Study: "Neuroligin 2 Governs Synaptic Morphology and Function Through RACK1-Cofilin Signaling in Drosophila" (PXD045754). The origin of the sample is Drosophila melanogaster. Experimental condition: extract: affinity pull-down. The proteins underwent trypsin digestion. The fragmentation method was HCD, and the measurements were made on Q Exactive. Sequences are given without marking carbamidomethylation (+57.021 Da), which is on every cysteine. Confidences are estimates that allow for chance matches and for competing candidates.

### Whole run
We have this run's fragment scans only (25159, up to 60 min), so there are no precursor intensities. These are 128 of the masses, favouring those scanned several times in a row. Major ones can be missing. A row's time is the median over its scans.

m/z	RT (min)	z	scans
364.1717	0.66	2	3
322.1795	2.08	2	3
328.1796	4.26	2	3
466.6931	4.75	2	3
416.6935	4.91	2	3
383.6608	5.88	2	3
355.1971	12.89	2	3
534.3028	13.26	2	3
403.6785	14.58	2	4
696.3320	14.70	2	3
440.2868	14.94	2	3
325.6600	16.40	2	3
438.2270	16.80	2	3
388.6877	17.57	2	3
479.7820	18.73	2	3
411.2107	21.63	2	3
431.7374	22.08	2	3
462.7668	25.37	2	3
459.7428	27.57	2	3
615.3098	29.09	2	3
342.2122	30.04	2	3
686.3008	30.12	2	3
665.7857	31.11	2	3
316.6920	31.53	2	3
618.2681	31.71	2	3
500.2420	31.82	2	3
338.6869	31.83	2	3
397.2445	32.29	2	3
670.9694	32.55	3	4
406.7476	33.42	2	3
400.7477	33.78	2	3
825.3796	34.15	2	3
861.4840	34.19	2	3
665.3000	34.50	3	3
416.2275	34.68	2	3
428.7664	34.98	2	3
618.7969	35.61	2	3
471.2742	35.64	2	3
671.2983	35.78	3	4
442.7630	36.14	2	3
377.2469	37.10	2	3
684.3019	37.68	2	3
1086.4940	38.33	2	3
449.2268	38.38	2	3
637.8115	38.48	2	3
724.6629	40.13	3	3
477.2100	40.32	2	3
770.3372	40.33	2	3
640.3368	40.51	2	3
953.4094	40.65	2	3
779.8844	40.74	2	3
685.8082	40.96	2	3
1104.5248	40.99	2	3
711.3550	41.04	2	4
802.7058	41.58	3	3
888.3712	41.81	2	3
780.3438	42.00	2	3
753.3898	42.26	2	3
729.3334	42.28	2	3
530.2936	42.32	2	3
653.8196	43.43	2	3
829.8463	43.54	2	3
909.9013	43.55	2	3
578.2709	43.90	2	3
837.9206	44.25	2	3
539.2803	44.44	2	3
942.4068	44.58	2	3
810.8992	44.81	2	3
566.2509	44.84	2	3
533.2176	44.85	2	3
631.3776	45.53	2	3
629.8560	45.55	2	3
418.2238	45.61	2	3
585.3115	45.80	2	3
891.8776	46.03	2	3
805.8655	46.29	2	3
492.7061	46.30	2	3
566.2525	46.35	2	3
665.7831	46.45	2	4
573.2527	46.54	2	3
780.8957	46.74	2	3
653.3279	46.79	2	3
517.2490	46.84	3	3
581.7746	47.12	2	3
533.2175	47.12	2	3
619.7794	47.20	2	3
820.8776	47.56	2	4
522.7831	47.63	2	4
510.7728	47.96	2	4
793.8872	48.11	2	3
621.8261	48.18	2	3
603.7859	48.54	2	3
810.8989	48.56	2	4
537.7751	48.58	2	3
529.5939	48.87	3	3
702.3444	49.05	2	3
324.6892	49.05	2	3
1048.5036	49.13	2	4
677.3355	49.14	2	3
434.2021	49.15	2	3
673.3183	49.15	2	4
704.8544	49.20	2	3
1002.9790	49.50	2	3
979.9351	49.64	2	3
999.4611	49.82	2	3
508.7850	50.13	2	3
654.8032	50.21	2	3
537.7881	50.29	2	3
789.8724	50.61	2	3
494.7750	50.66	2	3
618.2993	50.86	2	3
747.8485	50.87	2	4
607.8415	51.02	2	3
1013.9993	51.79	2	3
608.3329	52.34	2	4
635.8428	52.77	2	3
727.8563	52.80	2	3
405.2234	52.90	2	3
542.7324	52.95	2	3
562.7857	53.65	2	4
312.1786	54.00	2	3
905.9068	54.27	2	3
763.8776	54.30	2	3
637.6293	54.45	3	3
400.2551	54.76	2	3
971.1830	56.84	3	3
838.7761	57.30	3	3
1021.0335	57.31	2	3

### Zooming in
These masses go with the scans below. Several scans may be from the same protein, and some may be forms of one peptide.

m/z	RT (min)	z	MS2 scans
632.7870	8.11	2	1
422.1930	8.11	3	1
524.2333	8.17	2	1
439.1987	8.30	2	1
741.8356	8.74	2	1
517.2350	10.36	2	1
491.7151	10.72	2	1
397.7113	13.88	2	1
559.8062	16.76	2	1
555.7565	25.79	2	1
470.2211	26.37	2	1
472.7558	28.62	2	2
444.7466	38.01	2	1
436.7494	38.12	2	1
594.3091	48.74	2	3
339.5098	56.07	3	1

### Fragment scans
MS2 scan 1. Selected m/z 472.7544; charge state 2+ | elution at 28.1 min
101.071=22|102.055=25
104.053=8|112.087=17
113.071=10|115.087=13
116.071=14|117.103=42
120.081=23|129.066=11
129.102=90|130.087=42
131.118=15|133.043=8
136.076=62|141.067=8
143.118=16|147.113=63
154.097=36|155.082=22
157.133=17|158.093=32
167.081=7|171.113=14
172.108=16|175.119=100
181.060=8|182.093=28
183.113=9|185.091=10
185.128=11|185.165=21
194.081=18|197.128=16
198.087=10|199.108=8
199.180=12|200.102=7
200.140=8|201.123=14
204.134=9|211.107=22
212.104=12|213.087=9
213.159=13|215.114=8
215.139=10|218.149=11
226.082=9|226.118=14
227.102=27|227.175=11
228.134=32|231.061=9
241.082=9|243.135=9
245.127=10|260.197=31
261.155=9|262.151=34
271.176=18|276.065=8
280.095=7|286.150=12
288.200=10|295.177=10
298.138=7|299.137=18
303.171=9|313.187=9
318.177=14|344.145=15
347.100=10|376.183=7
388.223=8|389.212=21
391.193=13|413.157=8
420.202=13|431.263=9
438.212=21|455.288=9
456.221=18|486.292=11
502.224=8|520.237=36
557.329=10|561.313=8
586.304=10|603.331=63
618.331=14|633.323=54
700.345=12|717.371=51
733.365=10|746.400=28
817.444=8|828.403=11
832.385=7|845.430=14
Interpreted peaks: 175.119 -> y1, 288.200 -> y2, 603.331 -> y5, 717.371 -> y6, 845.430 -> y7, 228.134 -> b2, 158.093 -> y1-NH3, 271.176 -> y2-NH3, 245.127 -> y4-NH3++, 586.304 -> y5-NH3, 700.345 -> y6-NH3, 828.403 -> y7-NH3, 211.107 -> b2-NH3, 200.140 -> a2, 299.137 -> NPS internal, 101.071 -> immonium Q, 104.053 -> immonium M, 112.087 -> immonium R-NH3
Rank 1: VQNPSMLR (confident)

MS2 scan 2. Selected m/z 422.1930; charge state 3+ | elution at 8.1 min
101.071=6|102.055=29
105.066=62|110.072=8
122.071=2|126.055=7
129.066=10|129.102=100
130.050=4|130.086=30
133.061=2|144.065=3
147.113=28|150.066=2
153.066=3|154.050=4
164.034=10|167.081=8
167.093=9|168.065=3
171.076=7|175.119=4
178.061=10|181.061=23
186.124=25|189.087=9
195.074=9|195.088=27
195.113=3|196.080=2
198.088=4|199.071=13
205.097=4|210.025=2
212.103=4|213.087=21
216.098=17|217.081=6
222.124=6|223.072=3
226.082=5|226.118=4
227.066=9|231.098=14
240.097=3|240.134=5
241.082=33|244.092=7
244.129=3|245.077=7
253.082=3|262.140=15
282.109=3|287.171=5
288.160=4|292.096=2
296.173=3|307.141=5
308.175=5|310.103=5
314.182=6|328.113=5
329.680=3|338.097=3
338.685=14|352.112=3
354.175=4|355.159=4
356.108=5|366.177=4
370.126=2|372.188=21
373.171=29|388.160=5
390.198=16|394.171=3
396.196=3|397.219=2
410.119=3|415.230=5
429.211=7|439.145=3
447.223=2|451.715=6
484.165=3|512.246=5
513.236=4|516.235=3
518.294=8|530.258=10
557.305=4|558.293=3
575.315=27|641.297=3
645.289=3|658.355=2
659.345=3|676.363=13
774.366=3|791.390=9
Interpreted peaks: 147.113 -> y1, 262.140 -> y2, 390.198 -> y3, 518.294 -> y4, 575.315 -> y5, 288.160 -> y5++, 676.363 -> y6, 338.685 -> y6++, 791.390 -> y7, 396.196 -> y7++, 216.098 -> b2, 129.102 -> y1-H2O, 130.086 -> y1-NH3, 244.129 -> y2-H2O, 372.188 -> y3-H2O, 373.171 -> y3-NH3, 557.305 -> y5-H2O, 558.293 -> y5-NH3, 658.355 -> y6-H2O, 329.680 -> y6-H2O++, 774.366 -> y7-NH3, 451.715 -> y8-H2O++, 516.235 -> y9-H2O++, 198.088 -> b2-H2O, 199.071 -> b2-NH3, 328.113 -> b3-NH3, 287.171 -> TGK internal, 314.182 -> GKQ internal, 415.230 -> TGKQ internal, 429.211 -> GKQD internal, 101.071 -> immonium Q, 102.055 -> immonium E
Rank 1: SQEEDTGKQDK (confident)

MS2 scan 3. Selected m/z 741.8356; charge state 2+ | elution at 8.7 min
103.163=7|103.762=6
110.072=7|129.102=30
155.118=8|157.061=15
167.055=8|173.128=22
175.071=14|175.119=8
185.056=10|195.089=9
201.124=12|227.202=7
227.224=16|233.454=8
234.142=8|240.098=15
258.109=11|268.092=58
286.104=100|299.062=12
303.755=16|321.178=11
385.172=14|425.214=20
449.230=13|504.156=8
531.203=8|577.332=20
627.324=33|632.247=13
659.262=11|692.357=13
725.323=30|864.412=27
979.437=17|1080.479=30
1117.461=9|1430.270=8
Interpreted peaks: nothing assigned
Rank 1: none found

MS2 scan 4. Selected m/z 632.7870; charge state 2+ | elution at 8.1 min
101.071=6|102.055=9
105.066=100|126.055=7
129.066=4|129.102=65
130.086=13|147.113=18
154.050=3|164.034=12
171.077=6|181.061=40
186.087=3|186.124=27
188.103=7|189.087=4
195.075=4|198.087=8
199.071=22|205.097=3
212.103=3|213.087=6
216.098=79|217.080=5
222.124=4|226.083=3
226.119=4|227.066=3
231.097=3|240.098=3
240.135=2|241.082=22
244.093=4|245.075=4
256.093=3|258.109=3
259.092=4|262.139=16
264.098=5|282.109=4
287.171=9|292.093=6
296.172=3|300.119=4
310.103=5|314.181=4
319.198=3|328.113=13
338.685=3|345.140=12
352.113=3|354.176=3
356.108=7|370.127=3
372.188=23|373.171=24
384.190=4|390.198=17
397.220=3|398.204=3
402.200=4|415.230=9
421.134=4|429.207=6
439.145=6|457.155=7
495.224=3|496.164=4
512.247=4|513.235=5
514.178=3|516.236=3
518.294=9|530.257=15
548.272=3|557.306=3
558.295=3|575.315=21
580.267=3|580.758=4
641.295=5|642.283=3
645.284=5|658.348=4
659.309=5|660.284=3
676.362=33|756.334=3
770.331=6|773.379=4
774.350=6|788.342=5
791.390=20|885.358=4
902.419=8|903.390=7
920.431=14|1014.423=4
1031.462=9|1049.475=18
Same neutral mass as scan 2, in a different charge state and at about the same time. Shared peaks include that scan's y1, y2, y3, y4, y5, y6, y6++ and y7.
Interpreted peaks: 147.113 -> y1, 262.139 -> y2, 390.198 -> y3, 518.294 -> y4, 575.315 -> y5, 676.362 -> y6, 338.685 -> y6++, 791.390 -> y7, 920.431 -> y8, 1049.475 -> y9, 216.098 -> b2, 345.140 -> b3, 129.102 -> y1-H2O, 130.086 -> y1-NH3, 372.188 -> y3-H2O, 373.171 -> y3-NH3, 557.306 -> y5-H2O, 658.348 -> y6-H2O, 773.379 -> y7-H2O, 902.419 -> y8-H2O, 1031.462 -> y9-H2O, 516.236 -> y9-H2O++, 580.267 -> y10-H2O++, 580.758 -> y10-NH3++, 198.087 -> b2-H2O, 199.071 -> b2-NH3, 328.113 -> b3-NH3, 457.155 -> b4-NH3, 188.103 -> a2, 186.124 -> GK internal, 189.087 -> DT-CO internal, 217.080 -> DT internal, 227.066 -> ED-H2O internal, 231.097 -> EE-CO internal, 240.098 -> QE-H2O internal, 241.082 -> EE-H2O internal, 244.093 -> QD internal, 245.075 -> ED internal, 258.109 -> QE internal, 259.092 -> EE internal, 287.171 -> TGK internal, 314.181 -> GKQ internal, 402.200 -> DTGK internal, 415.230 -> TGKQ internal, 429.207 -> GKQD internal, 101.071 -> immonium Q, 102.055 -> immonium E
Rank 1: SQEEDTGKQDK (confident)

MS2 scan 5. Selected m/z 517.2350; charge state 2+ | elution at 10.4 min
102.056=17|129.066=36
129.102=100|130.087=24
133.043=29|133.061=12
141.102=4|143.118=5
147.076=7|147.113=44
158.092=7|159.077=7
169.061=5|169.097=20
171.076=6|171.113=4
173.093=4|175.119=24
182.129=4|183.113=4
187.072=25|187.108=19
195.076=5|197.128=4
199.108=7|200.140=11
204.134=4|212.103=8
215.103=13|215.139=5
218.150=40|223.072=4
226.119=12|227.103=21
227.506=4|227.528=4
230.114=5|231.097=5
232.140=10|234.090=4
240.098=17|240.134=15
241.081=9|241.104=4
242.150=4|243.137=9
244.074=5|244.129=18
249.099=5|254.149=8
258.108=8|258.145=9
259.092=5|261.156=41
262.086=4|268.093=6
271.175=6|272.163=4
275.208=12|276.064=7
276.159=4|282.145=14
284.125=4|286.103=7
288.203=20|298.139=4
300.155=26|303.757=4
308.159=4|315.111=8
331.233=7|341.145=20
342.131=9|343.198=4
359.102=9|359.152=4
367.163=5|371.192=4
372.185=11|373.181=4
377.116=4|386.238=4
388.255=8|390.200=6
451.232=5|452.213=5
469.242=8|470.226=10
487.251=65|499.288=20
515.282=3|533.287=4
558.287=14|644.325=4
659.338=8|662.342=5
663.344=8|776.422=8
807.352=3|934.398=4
Interpreted peaks: 147.113 -> y1, 261.156 -> y2, 390.200 -> y3, 487.251 -> y4, 244.129 -> y4++, 558.287 -> y5, 659.338 -> y6, 934.398 -> y8, 215.103 -> b2, 129.102 -> y1-H2O, 130.087 -> y1-NH3, 372.185 -> y3-H2O, 469.242 -> y4-H2O, 470.226 -> y4-NH3, 187.108 -> a2, 298.139 -> APE internal, 341.145 -> PEN internal, 359.102 -> DCT-H2O internal, 377.116 -> DCT internal, 102.056 -> immonium E, 133.043 -> immonium C(cam)
Rank 1: VDCTAPENK (confident)

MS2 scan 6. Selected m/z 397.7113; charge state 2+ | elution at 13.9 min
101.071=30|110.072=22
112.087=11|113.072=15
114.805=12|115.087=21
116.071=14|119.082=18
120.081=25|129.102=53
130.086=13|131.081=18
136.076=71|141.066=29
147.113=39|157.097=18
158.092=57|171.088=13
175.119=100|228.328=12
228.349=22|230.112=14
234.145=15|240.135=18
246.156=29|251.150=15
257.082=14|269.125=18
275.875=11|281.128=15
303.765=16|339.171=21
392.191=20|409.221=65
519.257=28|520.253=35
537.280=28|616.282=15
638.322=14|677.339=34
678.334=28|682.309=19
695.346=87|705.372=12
Interpreted peaks: 175.119 -> y1, 246.156 -> y2, 409.221 -> y3, 537.280 -> y4, 638.322 -> y5, 695.346 -> y6, 157.097 -> b2, 158.092 -> y1-NH3, 392.191 -> y3-NH3, 520.253 -> y4-NH3, 677.339 -> y6-H2O, 339.171 -> y6-H2O++, 240.135 -> b3-H2O, 129.102 -> a2, 230.112 -> TQ internal, 101.071 -> immonium Q, 112.087 -> immonium R-NH3, 136.076 -> immonium Y
Rank 1: VGTQYAR (confident)

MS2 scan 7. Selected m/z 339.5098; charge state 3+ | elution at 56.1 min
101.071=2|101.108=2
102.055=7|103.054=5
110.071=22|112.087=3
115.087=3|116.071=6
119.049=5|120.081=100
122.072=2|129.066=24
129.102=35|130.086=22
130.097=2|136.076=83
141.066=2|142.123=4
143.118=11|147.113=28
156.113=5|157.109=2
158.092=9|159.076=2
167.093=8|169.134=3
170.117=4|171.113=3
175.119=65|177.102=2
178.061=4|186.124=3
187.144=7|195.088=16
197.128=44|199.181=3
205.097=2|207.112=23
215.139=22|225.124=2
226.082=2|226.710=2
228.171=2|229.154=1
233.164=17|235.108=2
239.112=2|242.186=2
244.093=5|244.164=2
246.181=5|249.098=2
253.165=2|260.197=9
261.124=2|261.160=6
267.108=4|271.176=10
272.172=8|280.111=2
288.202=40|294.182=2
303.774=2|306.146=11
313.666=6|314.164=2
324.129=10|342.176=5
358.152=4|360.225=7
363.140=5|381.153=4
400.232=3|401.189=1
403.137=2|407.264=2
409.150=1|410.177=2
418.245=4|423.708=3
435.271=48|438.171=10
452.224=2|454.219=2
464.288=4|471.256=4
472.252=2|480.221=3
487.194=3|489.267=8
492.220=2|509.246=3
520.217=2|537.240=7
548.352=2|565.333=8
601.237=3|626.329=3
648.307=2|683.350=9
Interpreted peaks: 147.113 -> y1, 246.181 -> y2, 360.225 -> y3, 489.267 -> y4, 626.329 -> y5, 313.666 -> y5++, 683.350 -> y6, 342.176 -> y6++, 423.708 -> y7++, 171.113 -> b2, 129.102 -> y1-H2O, 130.086 -> y1-NH3, 228.171 -> y2-H2O, 229.154 -> y2-NH3, 471.256 -> y4-H2O, 143.118 -> a2, 324.129 -> GHE internal, 358.152 -> YGH internal, 363.140 -> HEN-H2O internal, 381.153 -> HEN internal, 438.171 -> GHEN internal, 480.221 -> HENV internal, 487.194 -> YGHE internal, 101.108 -> immonium K, 102.055 -> immonium E, 110.071 -> immonium H, 136.076 -> immonium Y
Rank 1: VAYGHENVK (confident)

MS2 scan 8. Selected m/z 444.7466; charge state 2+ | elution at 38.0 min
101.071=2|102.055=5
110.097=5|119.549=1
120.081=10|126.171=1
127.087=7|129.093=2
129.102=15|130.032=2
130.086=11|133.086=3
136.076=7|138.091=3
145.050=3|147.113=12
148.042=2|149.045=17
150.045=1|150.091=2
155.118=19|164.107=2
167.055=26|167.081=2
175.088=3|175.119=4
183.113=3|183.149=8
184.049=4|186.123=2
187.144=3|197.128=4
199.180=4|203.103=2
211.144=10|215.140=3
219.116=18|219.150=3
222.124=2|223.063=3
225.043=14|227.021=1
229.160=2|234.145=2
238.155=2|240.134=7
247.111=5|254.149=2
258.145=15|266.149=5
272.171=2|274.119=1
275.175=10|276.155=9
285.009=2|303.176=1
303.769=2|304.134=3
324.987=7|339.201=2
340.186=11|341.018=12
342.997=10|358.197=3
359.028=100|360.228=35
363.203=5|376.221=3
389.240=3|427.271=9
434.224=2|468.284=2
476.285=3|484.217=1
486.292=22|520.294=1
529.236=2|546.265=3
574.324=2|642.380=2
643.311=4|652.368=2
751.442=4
Interpreted peaks: 147.113 -> y1, 276.155 -> y2, 389.240 -> y3, 486.292 -> y4, 642.380 -> y6, 247.111 -> b2, 304.134 -> b3, 129.102 -> y1-H2O, 130.086 -> y1-NH3, 258.145 -> y2-H2O, 468.284 -> y4-H2O, 183.113 -> b2-CH4SO, 240.134 -> b3-CH4SO, 339.201 -> b4-CH4SO, 219.116 -> a2, 102.055 -> immonium E
Rank 1: M(+15.99)VGVPLEK (confident)

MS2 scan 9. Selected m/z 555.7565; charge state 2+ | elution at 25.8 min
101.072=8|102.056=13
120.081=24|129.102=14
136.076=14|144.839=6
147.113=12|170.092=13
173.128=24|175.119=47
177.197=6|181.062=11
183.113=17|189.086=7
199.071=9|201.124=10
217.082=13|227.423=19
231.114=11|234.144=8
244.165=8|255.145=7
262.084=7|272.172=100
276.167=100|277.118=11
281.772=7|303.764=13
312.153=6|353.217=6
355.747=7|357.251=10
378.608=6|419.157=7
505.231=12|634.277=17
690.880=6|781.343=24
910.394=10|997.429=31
Interpreted peaks: 175.119 -> y1, 276.167 -> y2, 505.231 -> y4, 634.277 -> y5, 781.343 -> y6, 910.394 -> y7, 997.429 -> y8, 201.124 -> b2, 183.113 -> b2-H2O, 312.153 -> b3-H2O, 173.128 -> a2, 189.086 -> SE-CO internal, 199.071 -> SE-H2O internal, 217.082 -> SE internal, 277.118 -> EF internal, 102.056 -> immonium E, 120.081 -> immonium F
Rank 1: ISEFENDTR (confident)

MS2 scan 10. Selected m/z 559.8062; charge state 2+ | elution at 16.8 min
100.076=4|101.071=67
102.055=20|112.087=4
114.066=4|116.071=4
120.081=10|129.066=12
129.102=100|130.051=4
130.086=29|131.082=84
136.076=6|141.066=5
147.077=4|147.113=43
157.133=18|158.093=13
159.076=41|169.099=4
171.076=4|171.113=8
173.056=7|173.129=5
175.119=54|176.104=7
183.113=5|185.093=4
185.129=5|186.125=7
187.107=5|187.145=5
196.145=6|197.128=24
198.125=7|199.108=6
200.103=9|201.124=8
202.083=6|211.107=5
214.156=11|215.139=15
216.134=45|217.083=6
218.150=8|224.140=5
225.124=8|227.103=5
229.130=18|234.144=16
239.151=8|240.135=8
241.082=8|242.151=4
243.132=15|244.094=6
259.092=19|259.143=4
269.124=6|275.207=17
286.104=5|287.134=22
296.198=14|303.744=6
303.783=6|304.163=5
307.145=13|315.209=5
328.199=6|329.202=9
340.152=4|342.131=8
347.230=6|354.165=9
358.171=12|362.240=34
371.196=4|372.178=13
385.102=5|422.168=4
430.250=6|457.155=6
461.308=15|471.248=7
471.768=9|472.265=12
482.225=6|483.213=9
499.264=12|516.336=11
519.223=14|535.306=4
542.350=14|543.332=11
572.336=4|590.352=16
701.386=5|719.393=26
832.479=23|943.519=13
Interpreted peaks: 147.113 -> y1, 275.207 -> y2, 362.240 -> y3, 461.308 -> y4, 590.352 -> y5, 719.393 -> y6, 832.479 -> y7, 159.076 -> b2, 287.134 -> b3, 129.102 -> y1-H2O, 130.086 -> y1-NH3, 572.336 -> y5-H2O, 701.386 -> y6-H2O, 943.519 -> y8-NH3, 471.768 -> y8-H2O++, 141.066 -> b2-H2O, 269.124 -> b3-H2O, 131.082 -> a2, 259.143 -> a3, 354.165 -> LEE-H2O internal, 372.178 -> LEE internal, 471.248 -> LEEV internal, 101.071 -> immonium Q, 102.055 -> immonium E
Rank 1: SAQLEEVSKK (confident)

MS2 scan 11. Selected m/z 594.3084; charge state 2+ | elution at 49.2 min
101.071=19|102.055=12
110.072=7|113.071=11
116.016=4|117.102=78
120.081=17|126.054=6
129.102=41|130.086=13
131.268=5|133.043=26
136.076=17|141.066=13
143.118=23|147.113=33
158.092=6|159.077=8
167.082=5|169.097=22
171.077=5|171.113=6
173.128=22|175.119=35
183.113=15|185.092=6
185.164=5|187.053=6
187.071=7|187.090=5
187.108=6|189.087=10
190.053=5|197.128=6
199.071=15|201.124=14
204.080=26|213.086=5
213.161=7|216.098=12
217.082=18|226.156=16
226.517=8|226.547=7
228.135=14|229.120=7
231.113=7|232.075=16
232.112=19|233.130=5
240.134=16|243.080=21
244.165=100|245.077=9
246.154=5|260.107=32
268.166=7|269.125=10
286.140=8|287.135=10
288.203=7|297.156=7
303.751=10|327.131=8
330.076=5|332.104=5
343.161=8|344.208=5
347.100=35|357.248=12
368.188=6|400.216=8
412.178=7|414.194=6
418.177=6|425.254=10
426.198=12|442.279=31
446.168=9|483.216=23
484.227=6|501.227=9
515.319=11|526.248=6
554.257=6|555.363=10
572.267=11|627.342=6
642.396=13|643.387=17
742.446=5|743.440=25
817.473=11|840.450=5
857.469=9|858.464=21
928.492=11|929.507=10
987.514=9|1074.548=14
Interpreted peaks: 147.113 -> y1, 244.165 -> y2, 357.248 -> y3, 515.319 -> y5, 643.387 -> y6, 742.446 -> y7, 857.469 -> y8, 260.107 -> b2, 446.168 -> b4, 129.102 -> y1-H2O, 130.086 -> y1-NH3, 226.156 -> y2-H2O, 840.450 -> y8-NH3, 232.112 -> a2, 418.177 -> a4, 269.125 -> QSA-H2O internal, 286.140 -> ADV internal, 287.135 -> QSA internal, 343.161 -> DVQ internal, 347.100 -> CAD internal, 400.216 -> QSAL internal, 101.071 -> immonium Q, 133.043 -> immonium C(cam)
Rank 1: VCADVQSALPK (confident)

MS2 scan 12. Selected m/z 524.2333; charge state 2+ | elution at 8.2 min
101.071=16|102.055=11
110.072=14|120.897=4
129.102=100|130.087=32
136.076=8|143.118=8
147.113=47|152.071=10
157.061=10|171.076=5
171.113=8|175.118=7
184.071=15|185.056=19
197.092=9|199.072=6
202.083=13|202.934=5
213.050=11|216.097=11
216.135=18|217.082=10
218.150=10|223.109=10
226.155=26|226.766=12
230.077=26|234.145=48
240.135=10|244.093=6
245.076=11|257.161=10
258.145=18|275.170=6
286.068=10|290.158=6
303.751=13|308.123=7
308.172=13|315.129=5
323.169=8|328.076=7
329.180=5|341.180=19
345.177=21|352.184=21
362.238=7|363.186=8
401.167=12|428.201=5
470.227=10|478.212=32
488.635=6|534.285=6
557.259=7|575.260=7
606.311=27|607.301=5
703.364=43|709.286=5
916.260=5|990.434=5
Interpreted peaks: 147.113 -> y1, 234.145 -> y2, 363.186 -> y3, 478.212 -> y4, 606.311 -> y5, 703.364 -> y6, 352.184 -> y6++, 230.077 -> b2, 129.102 -> y1-H2O, 130.087 -> y1-NH3, 216.135 -> y2-H2O, 345.177 -> y3-H2O, 213.050 -> b2-NH3, 328.076 -> b3-NH3, 202.083 -> a2, 341.180 -> DPK internal, 470.227 -> PKDE internal, 557.259 -> PKDES internal, 102.055 -> immonium E
Rank 1: NDDPKDESK (confident)

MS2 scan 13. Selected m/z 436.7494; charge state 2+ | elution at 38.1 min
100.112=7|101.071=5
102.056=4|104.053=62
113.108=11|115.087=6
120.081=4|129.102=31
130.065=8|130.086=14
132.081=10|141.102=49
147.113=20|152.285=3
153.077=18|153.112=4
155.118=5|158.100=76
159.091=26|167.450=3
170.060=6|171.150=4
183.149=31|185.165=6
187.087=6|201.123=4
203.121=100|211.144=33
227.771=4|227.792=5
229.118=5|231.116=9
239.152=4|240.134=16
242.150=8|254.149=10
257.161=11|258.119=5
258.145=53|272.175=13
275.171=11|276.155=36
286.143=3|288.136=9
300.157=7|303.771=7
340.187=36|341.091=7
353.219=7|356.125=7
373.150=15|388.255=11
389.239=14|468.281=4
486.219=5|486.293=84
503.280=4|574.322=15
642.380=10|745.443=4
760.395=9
Compared with scan 8, the neutral mass is about 15.99 Da lighter. The peaks in common include scan 8's y1, y2, y3, y4 and y6. Shifted by that mass: scan 8's b2 to 231.116, b3 to 288.136.
Interpreted peaks: 147.113 -> y1, 276.155 -> y2, 389.239 -> y3, 486.293 -> y4, 642.380 -> y6, 231.116 -> b2, 288.136 -> b3, 129.102 -> y1-H2O, 130.086 -> y1-NH3, 258.145 -> y2-H2O, 468.281 -> y4-H2O, 203.121 -> a2, 183.149 -> PL-CO internal, 211.144 -> PL internal, 254.149 -> GVP internal, 340.187 -> PLE internal, 353.219 -> VGVP internal, 102.056 -> immonium E, 104.053 -> immonium M
Rank 1: MVGVPLEK (confident)

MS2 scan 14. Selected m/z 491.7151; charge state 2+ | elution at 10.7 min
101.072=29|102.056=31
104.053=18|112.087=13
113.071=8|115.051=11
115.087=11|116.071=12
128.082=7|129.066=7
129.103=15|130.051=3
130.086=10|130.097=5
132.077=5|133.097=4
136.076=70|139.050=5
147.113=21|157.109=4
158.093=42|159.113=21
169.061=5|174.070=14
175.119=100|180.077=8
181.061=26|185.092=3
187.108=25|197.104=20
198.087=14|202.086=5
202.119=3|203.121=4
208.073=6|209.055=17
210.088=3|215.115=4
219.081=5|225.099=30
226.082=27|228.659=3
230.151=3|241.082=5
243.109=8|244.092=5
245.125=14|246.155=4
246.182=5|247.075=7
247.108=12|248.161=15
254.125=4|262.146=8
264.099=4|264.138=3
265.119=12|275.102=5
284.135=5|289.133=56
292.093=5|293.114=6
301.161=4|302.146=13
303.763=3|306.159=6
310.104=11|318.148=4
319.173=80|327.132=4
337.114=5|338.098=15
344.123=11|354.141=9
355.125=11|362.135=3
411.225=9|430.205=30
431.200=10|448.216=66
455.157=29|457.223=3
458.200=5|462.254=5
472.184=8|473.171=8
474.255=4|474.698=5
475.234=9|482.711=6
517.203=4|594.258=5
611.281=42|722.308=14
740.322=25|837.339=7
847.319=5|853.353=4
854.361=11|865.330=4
Interpreted peaks: 175.119 -> y1, 319.173 -> y3, 448.216 -> y4, 611.281 -> y5, 740.322 -> y6, 854.361 -> y7, 243.109 -> b2, 157.109 -> y1-H2O, 158.093 -> y1-NH3, 245.125 -> y2-NH3, 301.161 -> y3-H2O, 302.146 -> y3-NH3, 430.205 -> y4-H2O, 594.258 -> y5-NH3, 722.308 -> y6-H2O, 837.339 -> y7-NH3, 225.099 -> b2-H2O, 226.082 -> b2-NH3, 354.141 -> b3-H2O, 355.125 -> b3-NH3, 517.203 -> b4-H2O, 101.072 -> a1, 215.115 -> a2, 482.711 -> parent-H2O++, 244.092 -> NE internal, 265.119 -> EY-CO internal, 275.102 -> EY-H2O internal, 293.114 -> EY internal, 102.056 -> immonium E, 112.087 -> immonium R-NH3, 136.076 -> immonium Y
Rank 1: QNEYEGSR (confident)

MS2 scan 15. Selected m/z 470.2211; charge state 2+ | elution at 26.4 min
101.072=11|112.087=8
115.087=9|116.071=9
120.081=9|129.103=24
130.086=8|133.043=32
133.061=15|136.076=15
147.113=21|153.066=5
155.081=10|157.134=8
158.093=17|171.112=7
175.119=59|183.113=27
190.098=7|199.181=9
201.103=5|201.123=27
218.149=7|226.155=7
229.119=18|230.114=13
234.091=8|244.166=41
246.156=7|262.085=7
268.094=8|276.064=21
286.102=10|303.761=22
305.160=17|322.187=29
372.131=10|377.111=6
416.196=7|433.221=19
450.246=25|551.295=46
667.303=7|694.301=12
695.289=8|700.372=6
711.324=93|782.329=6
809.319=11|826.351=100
Interpreted peaks: 175.119 -> y1, 322.187 -> y2, 450.246 -> y3, 551.295 -> y4, 711.324 -> y5, 826.351 -> y6, 229.119 -> b2, 158.093 -> y1-NH3, 305.160 -> y2-NH3, 433.221 -> y3-NH3, 694.301 -> y5-NH3, 809.319 -> y6-NH3, 201.123 -> a2, 230.114 -> TQ internal, 234.091 -> CT-CO internal, 262.085 -> CT internal, 276.064 -> DC internal, 377.111 -> DCT internal, 101.072 -> immonium Q, 112.087 -> immonium R-NH3, 120.081 -> immonium F, 133.043 -> immonium C(cam)
Rank 1: IDCTQFR (confident)

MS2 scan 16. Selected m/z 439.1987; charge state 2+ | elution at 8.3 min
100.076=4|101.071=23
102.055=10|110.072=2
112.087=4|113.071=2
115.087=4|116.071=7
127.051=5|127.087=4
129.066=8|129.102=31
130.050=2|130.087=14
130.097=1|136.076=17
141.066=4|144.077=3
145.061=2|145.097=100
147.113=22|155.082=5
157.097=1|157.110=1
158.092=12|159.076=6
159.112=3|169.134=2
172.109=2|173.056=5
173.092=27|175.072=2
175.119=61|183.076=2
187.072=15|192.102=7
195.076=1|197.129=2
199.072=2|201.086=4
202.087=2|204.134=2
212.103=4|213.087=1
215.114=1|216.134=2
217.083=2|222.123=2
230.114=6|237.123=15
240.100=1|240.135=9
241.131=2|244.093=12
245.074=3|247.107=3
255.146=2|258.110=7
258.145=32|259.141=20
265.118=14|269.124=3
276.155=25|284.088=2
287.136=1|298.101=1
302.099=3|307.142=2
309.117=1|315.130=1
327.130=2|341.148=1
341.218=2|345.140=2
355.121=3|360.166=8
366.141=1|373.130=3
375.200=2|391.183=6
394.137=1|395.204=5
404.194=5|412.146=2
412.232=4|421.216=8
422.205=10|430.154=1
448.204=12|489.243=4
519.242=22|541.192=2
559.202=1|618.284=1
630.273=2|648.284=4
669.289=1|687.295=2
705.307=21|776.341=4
Interpreted peaks: 147.113 -> y1, 276.155 -> y2, 391.183 -> y3, 448.204 -> y4, 519.242 -> y5, 648.284 -> y6, 705.307 -> y7, 776.341 -> y8, 173.092 -> b2, 230.114 -> b3, 129.102 -> y1-H2O, 130.087 -> y1-NH3, 258.145 -> y2-H2O, 630.273 -> y6-H2O, 687.295 -> y7-H2O, 155.082 -> b2-H2O, 212.103 -> b3-H2O, 341.148 -> b4-H2O, 145.097 -> a2, 101.071 -> AG-CO internal, 129.066 -> AG internal, 145.061 -> GD-CO internal, 159.076 -> GE-CO internal, 173.056 -> GD internal, 183.076 -> EA-H2O internal, 187.072 -> GE internal, 201.086 -> EA internal, 217.083 -> DE-CO internal, 240.100 -> AGE-H2O internal, 244.093 -> AGD internal, 245.074 -> DE internal, 258.110 -> AGE internal, 284.088 -> GDE-H2O internal, 302.099 -> GDE internal, 315.130 -> GEAG internal, 102.055 -> immonium E
Rank 1: TAGEAGDEK (confident)

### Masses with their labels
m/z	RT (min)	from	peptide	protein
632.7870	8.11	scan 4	SQEEDTGKQDK	prtp
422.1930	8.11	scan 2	SQEEDTGKQDK	prtp
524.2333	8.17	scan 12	NDDPKDESK	GH07286p (Q9VD14)
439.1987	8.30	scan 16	TAGEAGDEK	prtp
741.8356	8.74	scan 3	not assigned	-
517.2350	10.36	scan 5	VDCTAPENK	prtp
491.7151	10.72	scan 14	QNEYEGSR	prtp
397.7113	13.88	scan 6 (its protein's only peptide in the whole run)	VGTQYAR	mRpS33 (rests on one peptide)
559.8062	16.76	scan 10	SAQLEEVSKK	GH07286p (Q9VD14)
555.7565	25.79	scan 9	ISEFENDTR	GH07286p (Q9VD14)
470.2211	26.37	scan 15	IDCTQFR	prtp
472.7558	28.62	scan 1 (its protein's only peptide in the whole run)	VQNPSMLR	ema (rests on one peptide)
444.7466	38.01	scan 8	M(+15.99)VGVPLEK	prtp
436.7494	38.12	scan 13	MVGVPLEK	prtp
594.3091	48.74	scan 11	VCADVQSALPK	GH07286p (Q9VD14)
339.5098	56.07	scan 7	VAYGHENVK	porin

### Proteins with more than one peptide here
- Scans 2, 4, 5, 8, 13, 14, 15 and 16: 6 peptides of Thioredoxin domain-containing protein 5 homolog (prtp, Q9VYV3). These scans cover residues 26-36, 222-228, 270-286, 360-368 and 391-398 of its 416 residues.
- Scans 9, 10, 11 and 12: 4 peptides of GH07286p (Dmel\CG13850, Q9VD14). These scans cover residues 72-80, 133-141, 263-273 and 332-341 of its 564 residues.